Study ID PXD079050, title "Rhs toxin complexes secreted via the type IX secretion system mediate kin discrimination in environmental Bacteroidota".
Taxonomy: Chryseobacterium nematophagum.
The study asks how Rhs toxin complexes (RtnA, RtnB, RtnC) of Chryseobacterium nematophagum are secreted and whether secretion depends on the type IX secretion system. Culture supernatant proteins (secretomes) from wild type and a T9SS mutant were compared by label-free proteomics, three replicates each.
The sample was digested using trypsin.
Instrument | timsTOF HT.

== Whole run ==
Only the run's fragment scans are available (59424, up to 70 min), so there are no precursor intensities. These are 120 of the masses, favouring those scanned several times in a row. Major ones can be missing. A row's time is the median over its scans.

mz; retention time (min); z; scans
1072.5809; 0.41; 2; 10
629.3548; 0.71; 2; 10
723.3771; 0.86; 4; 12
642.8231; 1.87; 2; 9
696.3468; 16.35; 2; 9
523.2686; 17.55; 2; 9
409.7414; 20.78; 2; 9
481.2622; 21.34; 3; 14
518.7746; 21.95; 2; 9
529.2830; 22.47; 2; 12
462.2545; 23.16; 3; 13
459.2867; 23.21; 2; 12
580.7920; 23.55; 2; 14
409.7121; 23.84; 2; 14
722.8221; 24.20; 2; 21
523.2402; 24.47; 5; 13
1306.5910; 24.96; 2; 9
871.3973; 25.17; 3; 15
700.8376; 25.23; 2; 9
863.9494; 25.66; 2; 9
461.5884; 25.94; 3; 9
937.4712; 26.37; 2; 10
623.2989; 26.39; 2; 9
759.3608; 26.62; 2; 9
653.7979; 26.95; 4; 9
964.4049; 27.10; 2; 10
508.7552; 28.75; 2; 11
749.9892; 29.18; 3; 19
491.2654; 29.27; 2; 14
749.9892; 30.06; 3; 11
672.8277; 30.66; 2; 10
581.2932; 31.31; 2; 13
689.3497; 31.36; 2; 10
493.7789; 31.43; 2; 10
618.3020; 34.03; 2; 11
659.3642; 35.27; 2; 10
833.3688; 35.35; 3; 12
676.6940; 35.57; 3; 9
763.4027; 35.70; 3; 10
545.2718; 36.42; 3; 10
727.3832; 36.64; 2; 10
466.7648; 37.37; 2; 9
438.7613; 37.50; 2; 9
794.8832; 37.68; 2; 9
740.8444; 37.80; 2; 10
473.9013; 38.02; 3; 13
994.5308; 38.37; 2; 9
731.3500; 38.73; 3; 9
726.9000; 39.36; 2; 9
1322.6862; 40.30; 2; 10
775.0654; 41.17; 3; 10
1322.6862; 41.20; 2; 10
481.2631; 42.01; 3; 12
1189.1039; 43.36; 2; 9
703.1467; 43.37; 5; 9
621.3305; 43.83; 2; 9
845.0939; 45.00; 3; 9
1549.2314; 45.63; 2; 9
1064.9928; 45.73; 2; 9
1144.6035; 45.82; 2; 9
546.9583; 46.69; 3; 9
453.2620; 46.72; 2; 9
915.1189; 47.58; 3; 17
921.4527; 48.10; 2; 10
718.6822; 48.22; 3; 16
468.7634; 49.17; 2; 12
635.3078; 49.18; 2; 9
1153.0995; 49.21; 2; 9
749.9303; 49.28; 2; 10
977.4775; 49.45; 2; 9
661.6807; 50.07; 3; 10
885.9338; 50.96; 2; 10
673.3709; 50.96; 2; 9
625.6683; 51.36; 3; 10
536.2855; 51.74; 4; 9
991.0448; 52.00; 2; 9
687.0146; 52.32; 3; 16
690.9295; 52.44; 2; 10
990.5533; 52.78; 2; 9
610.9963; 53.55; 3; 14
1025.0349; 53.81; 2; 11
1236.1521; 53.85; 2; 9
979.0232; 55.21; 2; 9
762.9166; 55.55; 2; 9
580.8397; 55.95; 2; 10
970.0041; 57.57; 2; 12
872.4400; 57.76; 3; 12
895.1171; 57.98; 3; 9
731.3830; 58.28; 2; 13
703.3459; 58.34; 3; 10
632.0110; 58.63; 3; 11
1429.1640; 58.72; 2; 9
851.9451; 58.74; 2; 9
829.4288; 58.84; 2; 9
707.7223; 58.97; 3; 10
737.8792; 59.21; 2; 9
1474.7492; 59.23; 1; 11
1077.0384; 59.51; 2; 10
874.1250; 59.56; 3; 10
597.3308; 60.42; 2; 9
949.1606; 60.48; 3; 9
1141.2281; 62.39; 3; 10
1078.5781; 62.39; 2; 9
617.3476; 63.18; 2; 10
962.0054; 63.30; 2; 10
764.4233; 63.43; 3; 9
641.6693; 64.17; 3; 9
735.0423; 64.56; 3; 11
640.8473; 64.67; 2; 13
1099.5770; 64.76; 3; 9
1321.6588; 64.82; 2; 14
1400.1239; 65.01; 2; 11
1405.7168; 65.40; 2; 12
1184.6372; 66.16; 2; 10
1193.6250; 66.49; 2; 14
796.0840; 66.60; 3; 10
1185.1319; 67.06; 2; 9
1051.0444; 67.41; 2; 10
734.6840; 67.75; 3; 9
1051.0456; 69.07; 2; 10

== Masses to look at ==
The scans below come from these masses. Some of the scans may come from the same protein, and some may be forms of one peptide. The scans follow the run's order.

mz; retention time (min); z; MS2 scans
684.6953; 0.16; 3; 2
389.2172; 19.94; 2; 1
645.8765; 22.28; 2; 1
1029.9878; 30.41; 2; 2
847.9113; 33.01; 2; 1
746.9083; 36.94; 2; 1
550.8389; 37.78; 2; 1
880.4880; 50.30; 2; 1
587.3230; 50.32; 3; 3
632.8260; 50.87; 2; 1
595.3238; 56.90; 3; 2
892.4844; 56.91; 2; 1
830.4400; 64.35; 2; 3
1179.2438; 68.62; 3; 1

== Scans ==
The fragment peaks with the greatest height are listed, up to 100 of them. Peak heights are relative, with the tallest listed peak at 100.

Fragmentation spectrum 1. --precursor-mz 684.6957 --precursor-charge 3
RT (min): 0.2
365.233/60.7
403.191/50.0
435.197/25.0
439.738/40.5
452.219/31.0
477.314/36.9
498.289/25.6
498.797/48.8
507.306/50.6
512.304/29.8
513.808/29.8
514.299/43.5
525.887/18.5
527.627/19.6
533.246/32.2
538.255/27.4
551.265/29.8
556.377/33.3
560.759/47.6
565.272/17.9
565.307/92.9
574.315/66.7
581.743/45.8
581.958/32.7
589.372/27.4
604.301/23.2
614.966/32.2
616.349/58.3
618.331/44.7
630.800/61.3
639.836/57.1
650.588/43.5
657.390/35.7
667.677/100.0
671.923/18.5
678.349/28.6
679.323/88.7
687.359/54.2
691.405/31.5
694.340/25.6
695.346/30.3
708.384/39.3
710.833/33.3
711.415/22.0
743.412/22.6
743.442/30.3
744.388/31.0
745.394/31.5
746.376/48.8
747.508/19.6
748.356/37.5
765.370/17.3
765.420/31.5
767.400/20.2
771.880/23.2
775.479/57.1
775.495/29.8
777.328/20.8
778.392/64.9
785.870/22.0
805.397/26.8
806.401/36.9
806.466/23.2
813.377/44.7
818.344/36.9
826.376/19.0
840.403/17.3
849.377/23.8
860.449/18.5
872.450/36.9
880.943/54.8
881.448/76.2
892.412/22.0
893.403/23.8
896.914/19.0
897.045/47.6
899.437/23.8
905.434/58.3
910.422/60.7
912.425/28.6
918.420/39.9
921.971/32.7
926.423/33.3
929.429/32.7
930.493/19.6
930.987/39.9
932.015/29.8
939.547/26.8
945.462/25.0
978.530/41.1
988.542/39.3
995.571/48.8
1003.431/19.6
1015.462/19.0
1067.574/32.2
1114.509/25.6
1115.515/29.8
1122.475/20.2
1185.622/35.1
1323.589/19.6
Ranking:
- IHLLIGGAYGFSEEIYNR 90%
Protein: Ribosomal RNA large subunit methyltransferase H (rlmH, A0A3M7LAP1)
Explained peaks:
403.191: y6-H2O(2+)
435.197: y3-NH3
452.219: y3
477.314: b4
498.289: b10(2+)
565.307: y4
694.340: y5
744.388: b14(2+)
775.479: b8
805.397: y6-H2O
892.412: y7-H2O
893.403: y7-NH3
910.422: y7
995.571: b10
1114.509: y9
1115.515: y9 isotope

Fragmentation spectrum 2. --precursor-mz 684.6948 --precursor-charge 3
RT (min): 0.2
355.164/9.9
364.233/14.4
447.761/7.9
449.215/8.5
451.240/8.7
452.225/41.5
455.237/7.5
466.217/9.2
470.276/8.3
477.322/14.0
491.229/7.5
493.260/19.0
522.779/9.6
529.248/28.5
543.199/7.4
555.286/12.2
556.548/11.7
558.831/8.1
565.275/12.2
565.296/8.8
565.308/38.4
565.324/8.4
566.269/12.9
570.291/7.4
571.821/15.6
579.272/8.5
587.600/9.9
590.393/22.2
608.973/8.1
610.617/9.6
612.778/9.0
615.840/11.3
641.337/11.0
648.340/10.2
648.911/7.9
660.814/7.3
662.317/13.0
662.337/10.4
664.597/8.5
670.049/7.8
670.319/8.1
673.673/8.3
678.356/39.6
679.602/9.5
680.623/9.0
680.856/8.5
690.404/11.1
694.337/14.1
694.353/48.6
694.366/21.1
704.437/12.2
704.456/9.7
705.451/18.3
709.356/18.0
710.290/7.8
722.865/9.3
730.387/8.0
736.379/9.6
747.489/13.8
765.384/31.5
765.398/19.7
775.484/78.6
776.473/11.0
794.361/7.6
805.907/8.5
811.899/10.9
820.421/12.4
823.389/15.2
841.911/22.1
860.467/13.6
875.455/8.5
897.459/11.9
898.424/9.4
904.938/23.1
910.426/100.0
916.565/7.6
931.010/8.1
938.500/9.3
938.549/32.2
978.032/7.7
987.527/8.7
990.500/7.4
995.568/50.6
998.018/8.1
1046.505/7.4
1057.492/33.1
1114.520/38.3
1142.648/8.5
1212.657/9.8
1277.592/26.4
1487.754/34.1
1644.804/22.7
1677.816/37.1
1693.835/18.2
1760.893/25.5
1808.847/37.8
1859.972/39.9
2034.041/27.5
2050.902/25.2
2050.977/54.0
Same precursor as scan 1 and at about the same time. The peaks in common include scan 1's b4, b8, b10, y3, y4, y5, y7 and y9.
Ranking:
- IHLLIGGAYGFSEEIYNR 99%
Protein: Ribosomal RNA large subunit methyltransferase H (rlmH, A0A3M7LAP1)
Explained peaks:
364.233: b3
452.225: y3
477.322: b4
529.248: y8(2+)
565.308: y4
571.821: b11(2+)
590.393: b5
694.353: y5
704.437: b7
747.489: a8
775.484: b8
823.389: y6
910.426: y7
938.549: b9
995.568: b10
1057.492: y8
1114.520: y9
1142.648: b11
1277.592: y10
1487.754: b14

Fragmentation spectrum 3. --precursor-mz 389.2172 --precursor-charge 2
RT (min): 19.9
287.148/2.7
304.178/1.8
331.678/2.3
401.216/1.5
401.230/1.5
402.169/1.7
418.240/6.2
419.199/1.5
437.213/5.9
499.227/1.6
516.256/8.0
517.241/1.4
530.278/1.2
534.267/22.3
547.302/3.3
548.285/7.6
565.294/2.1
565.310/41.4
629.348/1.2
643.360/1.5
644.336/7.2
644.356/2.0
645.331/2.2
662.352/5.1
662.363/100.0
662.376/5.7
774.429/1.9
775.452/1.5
Ranking: none found

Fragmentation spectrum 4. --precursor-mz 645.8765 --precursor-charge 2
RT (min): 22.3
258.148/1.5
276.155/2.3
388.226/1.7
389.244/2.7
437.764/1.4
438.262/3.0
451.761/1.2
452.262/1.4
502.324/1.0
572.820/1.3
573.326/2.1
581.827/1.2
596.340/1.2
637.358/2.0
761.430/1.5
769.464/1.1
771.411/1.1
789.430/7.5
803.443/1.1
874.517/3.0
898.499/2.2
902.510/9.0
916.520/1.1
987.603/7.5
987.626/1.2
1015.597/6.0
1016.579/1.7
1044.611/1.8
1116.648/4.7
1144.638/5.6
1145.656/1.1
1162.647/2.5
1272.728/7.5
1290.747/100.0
Ranking:
- VFKREEILEK 99%
Protein: Phosphate regulon transcriptional regulatory protein PhoB (D1631_07740, A0A3M7TE88)
Explained peaks:
258.148: y2-H2O
276.155: y2
389.244: y3
451.761: b7(2+)
502.324: y4
572.820: b9(2+)
596.340: y9(2+)
637.358: parent-NH3(2+)
761.430: a6
771.411: b6-H2O
789.430: b6
874.517: a7
898.499: y7-H2O
902.510: b7
916.520: y7
987.603: a8
1015.597: b8
1044.611: y8
1116.648: a9
1144.638: b9
1290.747: parent

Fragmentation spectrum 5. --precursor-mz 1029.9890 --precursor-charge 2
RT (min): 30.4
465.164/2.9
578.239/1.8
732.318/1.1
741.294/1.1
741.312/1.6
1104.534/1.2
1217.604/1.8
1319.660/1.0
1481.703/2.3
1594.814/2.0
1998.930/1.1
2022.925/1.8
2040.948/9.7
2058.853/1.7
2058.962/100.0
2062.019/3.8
Ranking:
- EGYDIYTATNGNEGIDKAK 60%
Protein: Phosphate regulon transcriptional regulatory protein PhoB (D1631_07740, A0A3M7TE88), if the peptide is right
Explained peaks:
465.164: b4
578.239: b5
741.312: b6
1217.604: y12
1481.703: y14
1594.814: y15
2058.962: parent

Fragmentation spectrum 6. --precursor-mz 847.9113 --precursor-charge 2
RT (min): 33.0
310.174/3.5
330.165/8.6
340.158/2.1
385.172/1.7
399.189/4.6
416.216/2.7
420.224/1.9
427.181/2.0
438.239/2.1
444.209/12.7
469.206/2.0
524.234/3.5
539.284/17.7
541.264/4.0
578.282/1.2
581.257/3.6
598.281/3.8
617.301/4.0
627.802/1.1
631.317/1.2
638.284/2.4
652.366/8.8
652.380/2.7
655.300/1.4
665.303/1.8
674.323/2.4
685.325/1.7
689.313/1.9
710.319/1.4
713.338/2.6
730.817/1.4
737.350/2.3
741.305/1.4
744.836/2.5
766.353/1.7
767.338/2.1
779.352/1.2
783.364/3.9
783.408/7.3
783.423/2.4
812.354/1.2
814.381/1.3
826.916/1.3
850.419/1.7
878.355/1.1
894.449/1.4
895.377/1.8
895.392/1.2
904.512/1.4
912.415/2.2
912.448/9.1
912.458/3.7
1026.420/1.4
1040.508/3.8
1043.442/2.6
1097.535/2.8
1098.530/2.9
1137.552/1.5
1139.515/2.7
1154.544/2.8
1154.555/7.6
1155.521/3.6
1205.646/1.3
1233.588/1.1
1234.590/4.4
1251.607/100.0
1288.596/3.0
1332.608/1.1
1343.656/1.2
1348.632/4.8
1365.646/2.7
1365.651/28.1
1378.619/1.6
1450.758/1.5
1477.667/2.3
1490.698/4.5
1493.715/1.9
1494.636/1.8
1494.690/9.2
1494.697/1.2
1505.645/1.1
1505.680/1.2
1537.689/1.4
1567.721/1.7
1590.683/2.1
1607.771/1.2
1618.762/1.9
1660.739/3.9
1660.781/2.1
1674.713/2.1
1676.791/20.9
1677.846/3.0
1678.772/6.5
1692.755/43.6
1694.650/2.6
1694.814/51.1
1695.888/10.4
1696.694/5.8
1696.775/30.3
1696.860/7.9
Ranking:
- SLENPGGQEMITQYK 99%
Protein: Thioredoxin family protein (D1632_07040, A0A3M7L9C5)
Explained peaks:
310.174: y2
330.165: b3
416.216: a4
420.224: y3-H2O
427.181: b4-NH3
438.239: y3
444.209: b4
469.206: int. PGGQE
524.234: b5-NH3
539.284: y4
541.264: b5
581.257: b6-NH3
598.281: b6
617.301: y11-H2O(2+)
638.284: b7-NH3
652.366: y5
655.300: b7
674.323: y12-H2O(2+)
783.364: b8
783.408: y6
894.449: y7-H2O
895.377: b9-NH3
912.415: b9
912.448: y7
1026.420: b10-NH3
1040.508: y8
1043.442: b10
1097.535: y9
1098.530: y9 isotope
1139.515: b11-NH3
1154.555: y10
1233.588: y11-H2O
1234.590: y11-NH3
1251.607: y11
1348.632: y12-NH3
1365.646: y12
1477.667: y13-NH3
1494.690: y13
1607.771: y14
1694.814: parent

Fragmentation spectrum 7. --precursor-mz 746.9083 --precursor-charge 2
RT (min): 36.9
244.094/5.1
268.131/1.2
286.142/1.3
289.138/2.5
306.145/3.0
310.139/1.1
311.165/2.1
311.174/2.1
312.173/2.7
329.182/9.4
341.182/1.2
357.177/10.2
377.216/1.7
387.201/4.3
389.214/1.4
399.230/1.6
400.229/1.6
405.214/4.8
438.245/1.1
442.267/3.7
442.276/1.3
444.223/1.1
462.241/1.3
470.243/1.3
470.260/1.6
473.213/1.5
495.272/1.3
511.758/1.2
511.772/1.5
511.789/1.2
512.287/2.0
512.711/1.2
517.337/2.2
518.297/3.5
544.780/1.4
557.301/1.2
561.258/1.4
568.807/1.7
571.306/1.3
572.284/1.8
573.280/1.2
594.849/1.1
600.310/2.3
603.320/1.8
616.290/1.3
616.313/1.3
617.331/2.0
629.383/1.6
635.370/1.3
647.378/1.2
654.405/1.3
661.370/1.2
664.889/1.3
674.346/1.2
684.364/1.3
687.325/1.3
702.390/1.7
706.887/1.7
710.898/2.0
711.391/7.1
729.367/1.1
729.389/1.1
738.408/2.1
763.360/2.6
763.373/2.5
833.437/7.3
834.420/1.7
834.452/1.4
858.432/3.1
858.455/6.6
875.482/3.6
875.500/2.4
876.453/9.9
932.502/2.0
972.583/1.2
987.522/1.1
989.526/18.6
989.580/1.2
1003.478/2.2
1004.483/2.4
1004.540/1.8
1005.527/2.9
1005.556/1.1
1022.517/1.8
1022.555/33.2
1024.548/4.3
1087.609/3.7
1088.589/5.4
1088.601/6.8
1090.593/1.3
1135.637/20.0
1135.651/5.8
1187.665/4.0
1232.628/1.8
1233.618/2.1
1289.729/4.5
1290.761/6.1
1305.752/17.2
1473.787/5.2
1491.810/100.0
Ranking:
- GFTVVGVSLDENKK 90%
Protein: AhpC/TSA family protein (D1631_03555, A0A3M7TBZ7)
Explained peaks:
306.145: b3
377.216: a4
387.201: b4-H2O
405.214: b4
495.272: y9(2+)
518.297: y4
616.290: y5-NH3
729.389: b8-H2O
833.437: y7
932.502: y8
989.526: y9
1088.589: y10
1187.665: y11

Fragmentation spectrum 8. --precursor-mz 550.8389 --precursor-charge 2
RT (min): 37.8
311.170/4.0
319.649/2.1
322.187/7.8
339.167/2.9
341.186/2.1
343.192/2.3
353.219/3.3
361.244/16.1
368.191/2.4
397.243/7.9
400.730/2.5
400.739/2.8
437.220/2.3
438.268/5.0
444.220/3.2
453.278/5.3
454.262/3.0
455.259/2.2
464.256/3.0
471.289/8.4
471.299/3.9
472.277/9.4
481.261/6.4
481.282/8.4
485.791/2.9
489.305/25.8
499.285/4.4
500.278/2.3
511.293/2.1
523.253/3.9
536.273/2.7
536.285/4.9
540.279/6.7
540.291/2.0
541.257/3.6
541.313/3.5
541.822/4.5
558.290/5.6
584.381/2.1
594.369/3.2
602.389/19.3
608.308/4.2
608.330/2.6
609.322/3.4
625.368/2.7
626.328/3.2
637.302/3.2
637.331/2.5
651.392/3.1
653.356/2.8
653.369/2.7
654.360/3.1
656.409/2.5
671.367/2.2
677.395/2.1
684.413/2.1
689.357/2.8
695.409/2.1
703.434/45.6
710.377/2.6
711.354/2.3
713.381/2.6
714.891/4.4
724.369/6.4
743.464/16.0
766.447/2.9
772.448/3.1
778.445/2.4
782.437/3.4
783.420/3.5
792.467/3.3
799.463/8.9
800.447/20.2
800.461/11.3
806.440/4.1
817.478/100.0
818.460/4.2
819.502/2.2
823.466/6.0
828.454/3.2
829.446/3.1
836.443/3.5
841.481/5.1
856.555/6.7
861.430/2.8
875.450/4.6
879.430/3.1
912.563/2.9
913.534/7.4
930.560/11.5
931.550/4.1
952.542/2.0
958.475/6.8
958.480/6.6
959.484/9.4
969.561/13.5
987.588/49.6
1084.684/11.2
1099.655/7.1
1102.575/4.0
Ranking:
- LGINTIQTLK 99%
Protein: Phosphate regulon transcriptional regulatory protein PhoB (D1631_07740, A0A3M7TE88)
Explained peaks:
361.244: y3
400.730: y7-NH3(2+)
471.289: y4-H2O
472.277: y4-NH3
481.282: b5-H2O
485.791: y9-NH3(2+)
489.305: y4
499.285: b5
541.822: parent-H2O(2+)
584.381: y5-H2O
594.369: b6-H2O
602.389: y5
703.434: y6
799.463: y7-H2O
800.447: y7-NH3
817.478: y7
823.466: b8-H2O
841.481: b8
912.563: y8-H2O
913.534: y8-NH3
930.560: y8
969.561: y9-H2O
987.588: y9

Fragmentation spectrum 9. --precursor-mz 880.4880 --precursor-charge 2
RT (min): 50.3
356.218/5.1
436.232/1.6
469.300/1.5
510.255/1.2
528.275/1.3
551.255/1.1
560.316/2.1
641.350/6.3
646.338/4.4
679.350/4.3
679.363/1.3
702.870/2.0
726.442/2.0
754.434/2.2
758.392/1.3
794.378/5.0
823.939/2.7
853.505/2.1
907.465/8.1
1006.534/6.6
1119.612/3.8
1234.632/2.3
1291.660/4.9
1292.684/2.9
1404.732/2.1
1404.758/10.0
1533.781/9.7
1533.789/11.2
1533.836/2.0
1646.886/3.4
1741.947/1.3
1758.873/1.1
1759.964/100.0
Ranking:
- LIEIGDLVIDKDNFR 99%
Protein: Phosphate regulon transcriptional regulatory protein PhoB (D1631_07740, A0A3M7TE88)
Explained peaks:
356.218: b3
436.232: y3
469.300: b4
551.255: y4
560.316: y9(2+)
641.350: b6
646.338: y11(2+)
679.350: y5
702.870: y12(2+)
726.442: a7
754.434: b7
758.392: y13-H2O(2+)
794.378: y6
823.939: y14(2+)
853.505: b8
907.465: y7
1006.534: y8
1119.612: y9
1234.632: y10
1291.660: y11
1404.758: y12
1533.789: y13
1646.886: y14
1759.964: parent

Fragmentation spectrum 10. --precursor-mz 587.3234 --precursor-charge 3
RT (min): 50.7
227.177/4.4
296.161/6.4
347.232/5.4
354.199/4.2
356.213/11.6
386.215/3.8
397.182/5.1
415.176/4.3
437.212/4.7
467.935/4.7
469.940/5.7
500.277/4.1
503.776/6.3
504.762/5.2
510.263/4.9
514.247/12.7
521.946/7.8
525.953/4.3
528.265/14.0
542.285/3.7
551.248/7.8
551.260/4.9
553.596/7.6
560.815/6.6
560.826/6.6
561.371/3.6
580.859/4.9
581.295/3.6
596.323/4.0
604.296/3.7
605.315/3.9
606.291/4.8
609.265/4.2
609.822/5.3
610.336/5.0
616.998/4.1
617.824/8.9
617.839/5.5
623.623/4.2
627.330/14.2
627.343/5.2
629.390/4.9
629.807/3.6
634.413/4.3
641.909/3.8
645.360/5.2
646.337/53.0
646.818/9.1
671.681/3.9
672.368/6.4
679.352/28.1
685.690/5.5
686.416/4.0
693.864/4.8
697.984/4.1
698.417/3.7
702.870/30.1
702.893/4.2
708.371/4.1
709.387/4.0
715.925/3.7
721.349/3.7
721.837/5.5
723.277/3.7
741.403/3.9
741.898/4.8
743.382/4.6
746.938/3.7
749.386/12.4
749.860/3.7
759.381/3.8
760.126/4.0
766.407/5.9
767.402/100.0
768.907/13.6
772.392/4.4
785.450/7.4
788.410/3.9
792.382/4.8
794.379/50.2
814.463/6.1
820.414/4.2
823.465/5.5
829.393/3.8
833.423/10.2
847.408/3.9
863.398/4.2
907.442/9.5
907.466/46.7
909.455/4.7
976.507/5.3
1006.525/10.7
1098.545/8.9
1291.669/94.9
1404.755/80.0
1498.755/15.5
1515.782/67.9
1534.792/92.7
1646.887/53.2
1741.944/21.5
The same neutral mass as scan 9, at another charge and at about the same time. The peaks in common include that scan's y6, y7, y8, y11, y11(2+), y12, y12(2+) and y14.
Ranking:
- LIEIGDLVIDKDNFR 99%
Protein: Phosphate regulon transcriptional regulatory protein PhoB (D1631_07740, A0A3M7TE88)
Explained peaks:
227.177: b2
356.213: b3
503.776: y8(2+)
551.260: y4
617.824: y10(2+)
646.337: y11(2+)
679.352: y5
693.864: y12-H2O(2+)
702.870: y12(2+)
767.402: y13(2+)
794.379: y6
907.466: y7
1006.525: y8
1291.669: y11
1404.755: y12
1515.782: y13-H2O
1646.887: y14

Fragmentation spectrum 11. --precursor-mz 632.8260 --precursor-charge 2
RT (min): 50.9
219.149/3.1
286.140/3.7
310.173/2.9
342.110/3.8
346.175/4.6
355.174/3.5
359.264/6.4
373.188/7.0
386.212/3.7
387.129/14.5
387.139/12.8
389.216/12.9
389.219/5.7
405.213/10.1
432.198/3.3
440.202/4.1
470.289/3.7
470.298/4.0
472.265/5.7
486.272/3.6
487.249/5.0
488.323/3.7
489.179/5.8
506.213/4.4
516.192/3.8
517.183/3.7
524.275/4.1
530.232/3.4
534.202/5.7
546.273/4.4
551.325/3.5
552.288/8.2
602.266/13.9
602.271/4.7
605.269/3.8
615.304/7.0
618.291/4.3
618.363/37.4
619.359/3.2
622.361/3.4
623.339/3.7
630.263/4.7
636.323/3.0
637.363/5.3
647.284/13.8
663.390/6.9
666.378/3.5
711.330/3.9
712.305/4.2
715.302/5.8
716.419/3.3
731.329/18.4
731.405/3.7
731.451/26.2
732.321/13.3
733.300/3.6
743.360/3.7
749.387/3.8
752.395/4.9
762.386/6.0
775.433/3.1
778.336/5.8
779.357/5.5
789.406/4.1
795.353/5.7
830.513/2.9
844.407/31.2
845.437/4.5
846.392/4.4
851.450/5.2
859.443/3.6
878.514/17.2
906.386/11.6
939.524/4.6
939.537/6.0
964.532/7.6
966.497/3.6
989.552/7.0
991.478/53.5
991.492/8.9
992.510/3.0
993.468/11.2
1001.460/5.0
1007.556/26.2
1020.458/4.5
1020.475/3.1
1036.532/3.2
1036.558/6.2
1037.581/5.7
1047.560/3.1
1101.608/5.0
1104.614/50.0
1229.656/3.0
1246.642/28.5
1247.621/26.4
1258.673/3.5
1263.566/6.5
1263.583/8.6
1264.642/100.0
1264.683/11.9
Ranking:
- C(cam)PEFLMQLVK 99%
Protein: Acyl-CoA thioesterase (D1632_09095, A0A3M7LE41)
Explained peaks:
359.264: y3
373.188: int. LMQ
387.129: b3
470.298: y4-NH3
486.272: int. LMQL
516.192: b4-H2O
534.202: b4
618.291: int. PEFLM
618.363: y5
647.284: b5
731.451: y6
778.336: b6
878.514: y7
906.386: b7
989.552: y8-H2O
1001.460: b8-H2O
1007.556: y8
1104.614: y9
1264.642: parent

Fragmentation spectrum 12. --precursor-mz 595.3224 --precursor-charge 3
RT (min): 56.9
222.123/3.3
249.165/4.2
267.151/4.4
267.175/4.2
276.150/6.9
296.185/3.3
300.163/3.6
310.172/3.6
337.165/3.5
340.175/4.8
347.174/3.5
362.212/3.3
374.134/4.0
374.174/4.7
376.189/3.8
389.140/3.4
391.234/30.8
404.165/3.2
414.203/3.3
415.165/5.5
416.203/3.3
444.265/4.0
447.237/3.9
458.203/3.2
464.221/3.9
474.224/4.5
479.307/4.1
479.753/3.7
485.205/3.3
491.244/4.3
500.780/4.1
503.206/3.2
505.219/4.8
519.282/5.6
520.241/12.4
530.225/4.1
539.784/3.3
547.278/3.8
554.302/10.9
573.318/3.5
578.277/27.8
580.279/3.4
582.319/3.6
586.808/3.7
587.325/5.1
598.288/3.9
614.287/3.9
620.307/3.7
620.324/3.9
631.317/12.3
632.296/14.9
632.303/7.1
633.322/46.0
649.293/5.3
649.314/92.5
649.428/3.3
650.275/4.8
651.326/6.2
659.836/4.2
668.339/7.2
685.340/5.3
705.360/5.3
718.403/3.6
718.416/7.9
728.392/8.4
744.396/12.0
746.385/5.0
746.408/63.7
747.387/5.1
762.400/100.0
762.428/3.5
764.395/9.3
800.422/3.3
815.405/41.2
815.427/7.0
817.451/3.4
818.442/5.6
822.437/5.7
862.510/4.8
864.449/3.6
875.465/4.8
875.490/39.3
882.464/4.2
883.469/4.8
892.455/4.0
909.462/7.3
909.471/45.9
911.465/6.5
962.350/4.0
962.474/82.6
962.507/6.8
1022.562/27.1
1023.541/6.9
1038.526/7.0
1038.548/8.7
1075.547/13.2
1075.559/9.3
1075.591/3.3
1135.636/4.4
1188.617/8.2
Ranking:
- KEFDLLYLLASNTEK 99%
Protein: Phosphate regulon transcriptional regulatory protein PhoB (D1631_07740, A0A3M7TE88)
Explained peaks:
376.189: int. FDL
474.224: y4-NH3
491.244: y4
520.241: b4
578.277: y5
632.296: y6-NH3
633.322: b5
649.314: y6
718.416: a6
728.392: b6-H2O
744.396: y7-H2O
746.385: b13-NH3(2+)
746.408: b6
762.400: y7
875.490: y8
892.455: b7-NH3
909.471: b7
1022.562: b8
1038.548: y9
1135.636: b9
Probable co-eluting peptide: ILFFNYPFK [z=2] - y3 391.234, y5 668.339, y6 815.405, y7 962.474, y8 1075.559

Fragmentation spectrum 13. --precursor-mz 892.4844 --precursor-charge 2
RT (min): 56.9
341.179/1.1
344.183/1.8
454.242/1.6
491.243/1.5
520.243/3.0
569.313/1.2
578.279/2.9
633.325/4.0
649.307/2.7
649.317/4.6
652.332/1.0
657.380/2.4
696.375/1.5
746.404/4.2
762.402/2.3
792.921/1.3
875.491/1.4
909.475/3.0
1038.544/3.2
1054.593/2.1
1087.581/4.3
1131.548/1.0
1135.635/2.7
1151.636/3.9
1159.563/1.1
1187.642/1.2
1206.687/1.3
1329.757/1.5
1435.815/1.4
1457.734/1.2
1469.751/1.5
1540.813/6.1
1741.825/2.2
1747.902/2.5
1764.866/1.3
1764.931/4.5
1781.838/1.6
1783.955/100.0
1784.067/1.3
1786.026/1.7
The same neutral mass as scan 12, at another charge and at about the same time. Shared peaks include scan 12's b7, b9, y4, y5, y6, y7, y8 and y9.
Ranking:
- KEFDLLYLLASNTEK 99%
Protein: Phosphate regulon transcriptional regulatory protein PhoB (D1631_07740, A0A3M7TE88)
Explained peaks:
491.243: y4
520.243: b4
578.279: y5
633.325: b5
649.317: y6
746.404: b6
762.402: y7
875.491: y8
909.475: b7
1038.544: y9
1135.635: b9
1151.636: y10
1206.687: b10
1783.955: parent

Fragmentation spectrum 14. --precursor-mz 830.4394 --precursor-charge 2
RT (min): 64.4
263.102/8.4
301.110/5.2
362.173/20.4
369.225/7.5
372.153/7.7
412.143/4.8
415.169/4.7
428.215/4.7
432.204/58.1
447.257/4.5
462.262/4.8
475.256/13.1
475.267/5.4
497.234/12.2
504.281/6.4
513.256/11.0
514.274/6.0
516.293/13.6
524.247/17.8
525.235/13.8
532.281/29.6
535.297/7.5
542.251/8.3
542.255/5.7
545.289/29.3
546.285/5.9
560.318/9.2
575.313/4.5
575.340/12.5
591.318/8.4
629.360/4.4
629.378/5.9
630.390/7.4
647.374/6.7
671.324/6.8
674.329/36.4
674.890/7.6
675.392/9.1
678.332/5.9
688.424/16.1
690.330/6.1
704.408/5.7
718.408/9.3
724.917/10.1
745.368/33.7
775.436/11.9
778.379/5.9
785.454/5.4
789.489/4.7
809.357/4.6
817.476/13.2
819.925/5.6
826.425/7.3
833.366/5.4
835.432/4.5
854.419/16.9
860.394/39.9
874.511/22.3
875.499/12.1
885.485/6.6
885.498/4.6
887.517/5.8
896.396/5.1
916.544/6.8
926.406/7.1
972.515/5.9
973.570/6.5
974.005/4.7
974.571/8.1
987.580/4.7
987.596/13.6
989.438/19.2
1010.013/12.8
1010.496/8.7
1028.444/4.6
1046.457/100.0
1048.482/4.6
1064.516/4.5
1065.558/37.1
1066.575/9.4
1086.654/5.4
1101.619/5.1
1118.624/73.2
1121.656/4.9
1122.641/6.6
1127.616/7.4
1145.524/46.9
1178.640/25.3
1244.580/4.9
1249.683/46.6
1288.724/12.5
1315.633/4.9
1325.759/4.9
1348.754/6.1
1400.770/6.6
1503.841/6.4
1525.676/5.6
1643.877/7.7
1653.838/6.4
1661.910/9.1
Ranking:
- GENAGLPFWLILDSK 99%
Protein: Thioredoxin family protein (D1632_07040, A0A3M7L9C5)
Explained peaks:
301.110: b3
372.153: b4
412.143: b5-NH3
462.262: y4
524.247: b6-H2O
525.235: b6-NH3
542.255: b6
575.340: y5
688.424: y6
874.511: y7
1101.619: y9-NH3
1118.624: y9
1288.724: y11

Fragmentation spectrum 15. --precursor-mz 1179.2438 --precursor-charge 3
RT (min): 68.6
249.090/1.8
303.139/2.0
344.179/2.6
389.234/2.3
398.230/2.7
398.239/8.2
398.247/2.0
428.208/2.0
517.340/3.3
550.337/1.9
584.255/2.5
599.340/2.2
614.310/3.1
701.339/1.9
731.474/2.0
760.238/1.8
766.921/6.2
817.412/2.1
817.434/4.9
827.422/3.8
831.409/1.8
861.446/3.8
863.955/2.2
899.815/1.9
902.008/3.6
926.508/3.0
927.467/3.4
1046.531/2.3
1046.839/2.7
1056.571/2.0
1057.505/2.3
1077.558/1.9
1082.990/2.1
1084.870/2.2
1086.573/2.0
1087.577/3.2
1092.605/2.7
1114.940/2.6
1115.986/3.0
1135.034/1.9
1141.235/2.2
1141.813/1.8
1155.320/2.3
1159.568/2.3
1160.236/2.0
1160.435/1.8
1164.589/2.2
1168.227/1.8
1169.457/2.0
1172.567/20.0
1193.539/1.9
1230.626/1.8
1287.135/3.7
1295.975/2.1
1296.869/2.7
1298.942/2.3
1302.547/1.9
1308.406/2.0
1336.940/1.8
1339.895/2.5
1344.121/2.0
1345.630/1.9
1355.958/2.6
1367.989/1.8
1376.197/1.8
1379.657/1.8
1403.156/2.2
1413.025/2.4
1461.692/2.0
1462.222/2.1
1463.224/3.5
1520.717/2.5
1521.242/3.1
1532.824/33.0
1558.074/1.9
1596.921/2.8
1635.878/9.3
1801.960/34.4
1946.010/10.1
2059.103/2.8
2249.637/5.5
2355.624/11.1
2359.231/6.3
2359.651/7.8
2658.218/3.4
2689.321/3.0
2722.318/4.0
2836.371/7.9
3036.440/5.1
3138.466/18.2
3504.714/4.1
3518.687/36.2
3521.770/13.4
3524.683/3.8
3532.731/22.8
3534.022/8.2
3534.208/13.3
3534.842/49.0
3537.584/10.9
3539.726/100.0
Ranking:
- GNLITDSFDNNGDNLGSPATPEEVEAFLTKLEK 90%
Protein: Thioredoxin family protein (D1632_07040, A0A3M7L9C5)
Explained peaks:
389.234: y3
398.239: b4
517.340: y4
584.255: int. PEEVE
614.310: b6
701.339: b7
731.474: y6
766.921: y13(2+)
817.434: y14(2+)
1160.236: y32(3+)
1164.589: y22-NH3(2+)
1287.135: y24(2+)
1461.692: y27(2+)
1532.824: y13
1801.960: y16
1946.010: y18
2059.103: y19
2658.218: b26
3138.466: y29

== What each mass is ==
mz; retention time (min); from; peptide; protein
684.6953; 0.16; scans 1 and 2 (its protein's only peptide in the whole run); IHLLIGGAYGFSEEIYNR; rlmH (rests on one peptide)
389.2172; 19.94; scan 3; unknown; -
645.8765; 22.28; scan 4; VFKREEILEK; Phosphate regulon transcriptional regulatory protein PhoB (A0A3M7TE88)
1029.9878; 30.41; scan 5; EGYDIYTATNGNEGIDKAK (uncertain); Phosphate regulon transcriptional regulatory protein PhoB (A0A3M7TE88), if the peptide is right
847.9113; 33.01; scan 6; SLENPGGQEMITQYK; Thioredoxin family protein (A0A3M7L9C5)
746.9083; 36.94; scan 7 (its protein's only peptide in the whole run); GFTVVGVSLDENKK; AhpC/TSA family protein (A0A3M7TBZ7) (rests on one peptide)
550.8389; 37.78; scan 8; LGINTIQTLK; Phosphate regulon transcriptional regulatory protein PhoB (A0A3M7TE88)
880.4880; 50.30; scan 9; LIEIGDLVIDKDNFR; Phosphate regulon transcriptional regulatory protein PhoB (A0A3M7TE88)
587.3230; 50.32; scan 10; LIEIGDLVIDKDNFR; Phosphate regulon transcriptional regulatory protein PhoB (A0A3M7TE88)
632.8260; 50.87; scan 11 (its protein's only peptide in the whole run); C(cam)PEFLMQLVK; Acyl-CoA thioesterase (A0A3M7LE41) (rests on one peptide)
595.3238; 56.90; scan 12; KEFDLLYLLASNTEK; Phosphate regulon transcriptional regulatory protein PhoB (A0A3M7TE88)
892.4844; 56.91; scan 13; KEFDLLYLLASNTEK; Phosphate regulon transcriptional regulatory protein PhoB (A0A3M7TE88)
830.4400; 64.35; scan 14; GENAGLPFWLILDSK; Thioredoxin family protein (A0A3M7L9C5)
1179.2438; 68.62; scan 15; GNLITDSFDNNGDNLGSPATPEEVEAFLTKLEK; Thioredoxin family protein (A0A3M7L9C5)

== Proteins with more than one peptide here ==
- Scans 4, 8, 9, 10, 12 and 13: 4 peptides of Phosphate regulon transcriptional regulatory protein PhoB (D1631_07740, A0A3M7TE88). These scans cover residues 133-147, 160-184 and 208-217 of its 225 residues. Scan 5 may belong here too.
- Scans 6, 14 and 15: 3 peptides of Thioredoxin family protein (D1632_07040, A0A3M7L9C5). These scans cover residues 89-151 of its 170 residues.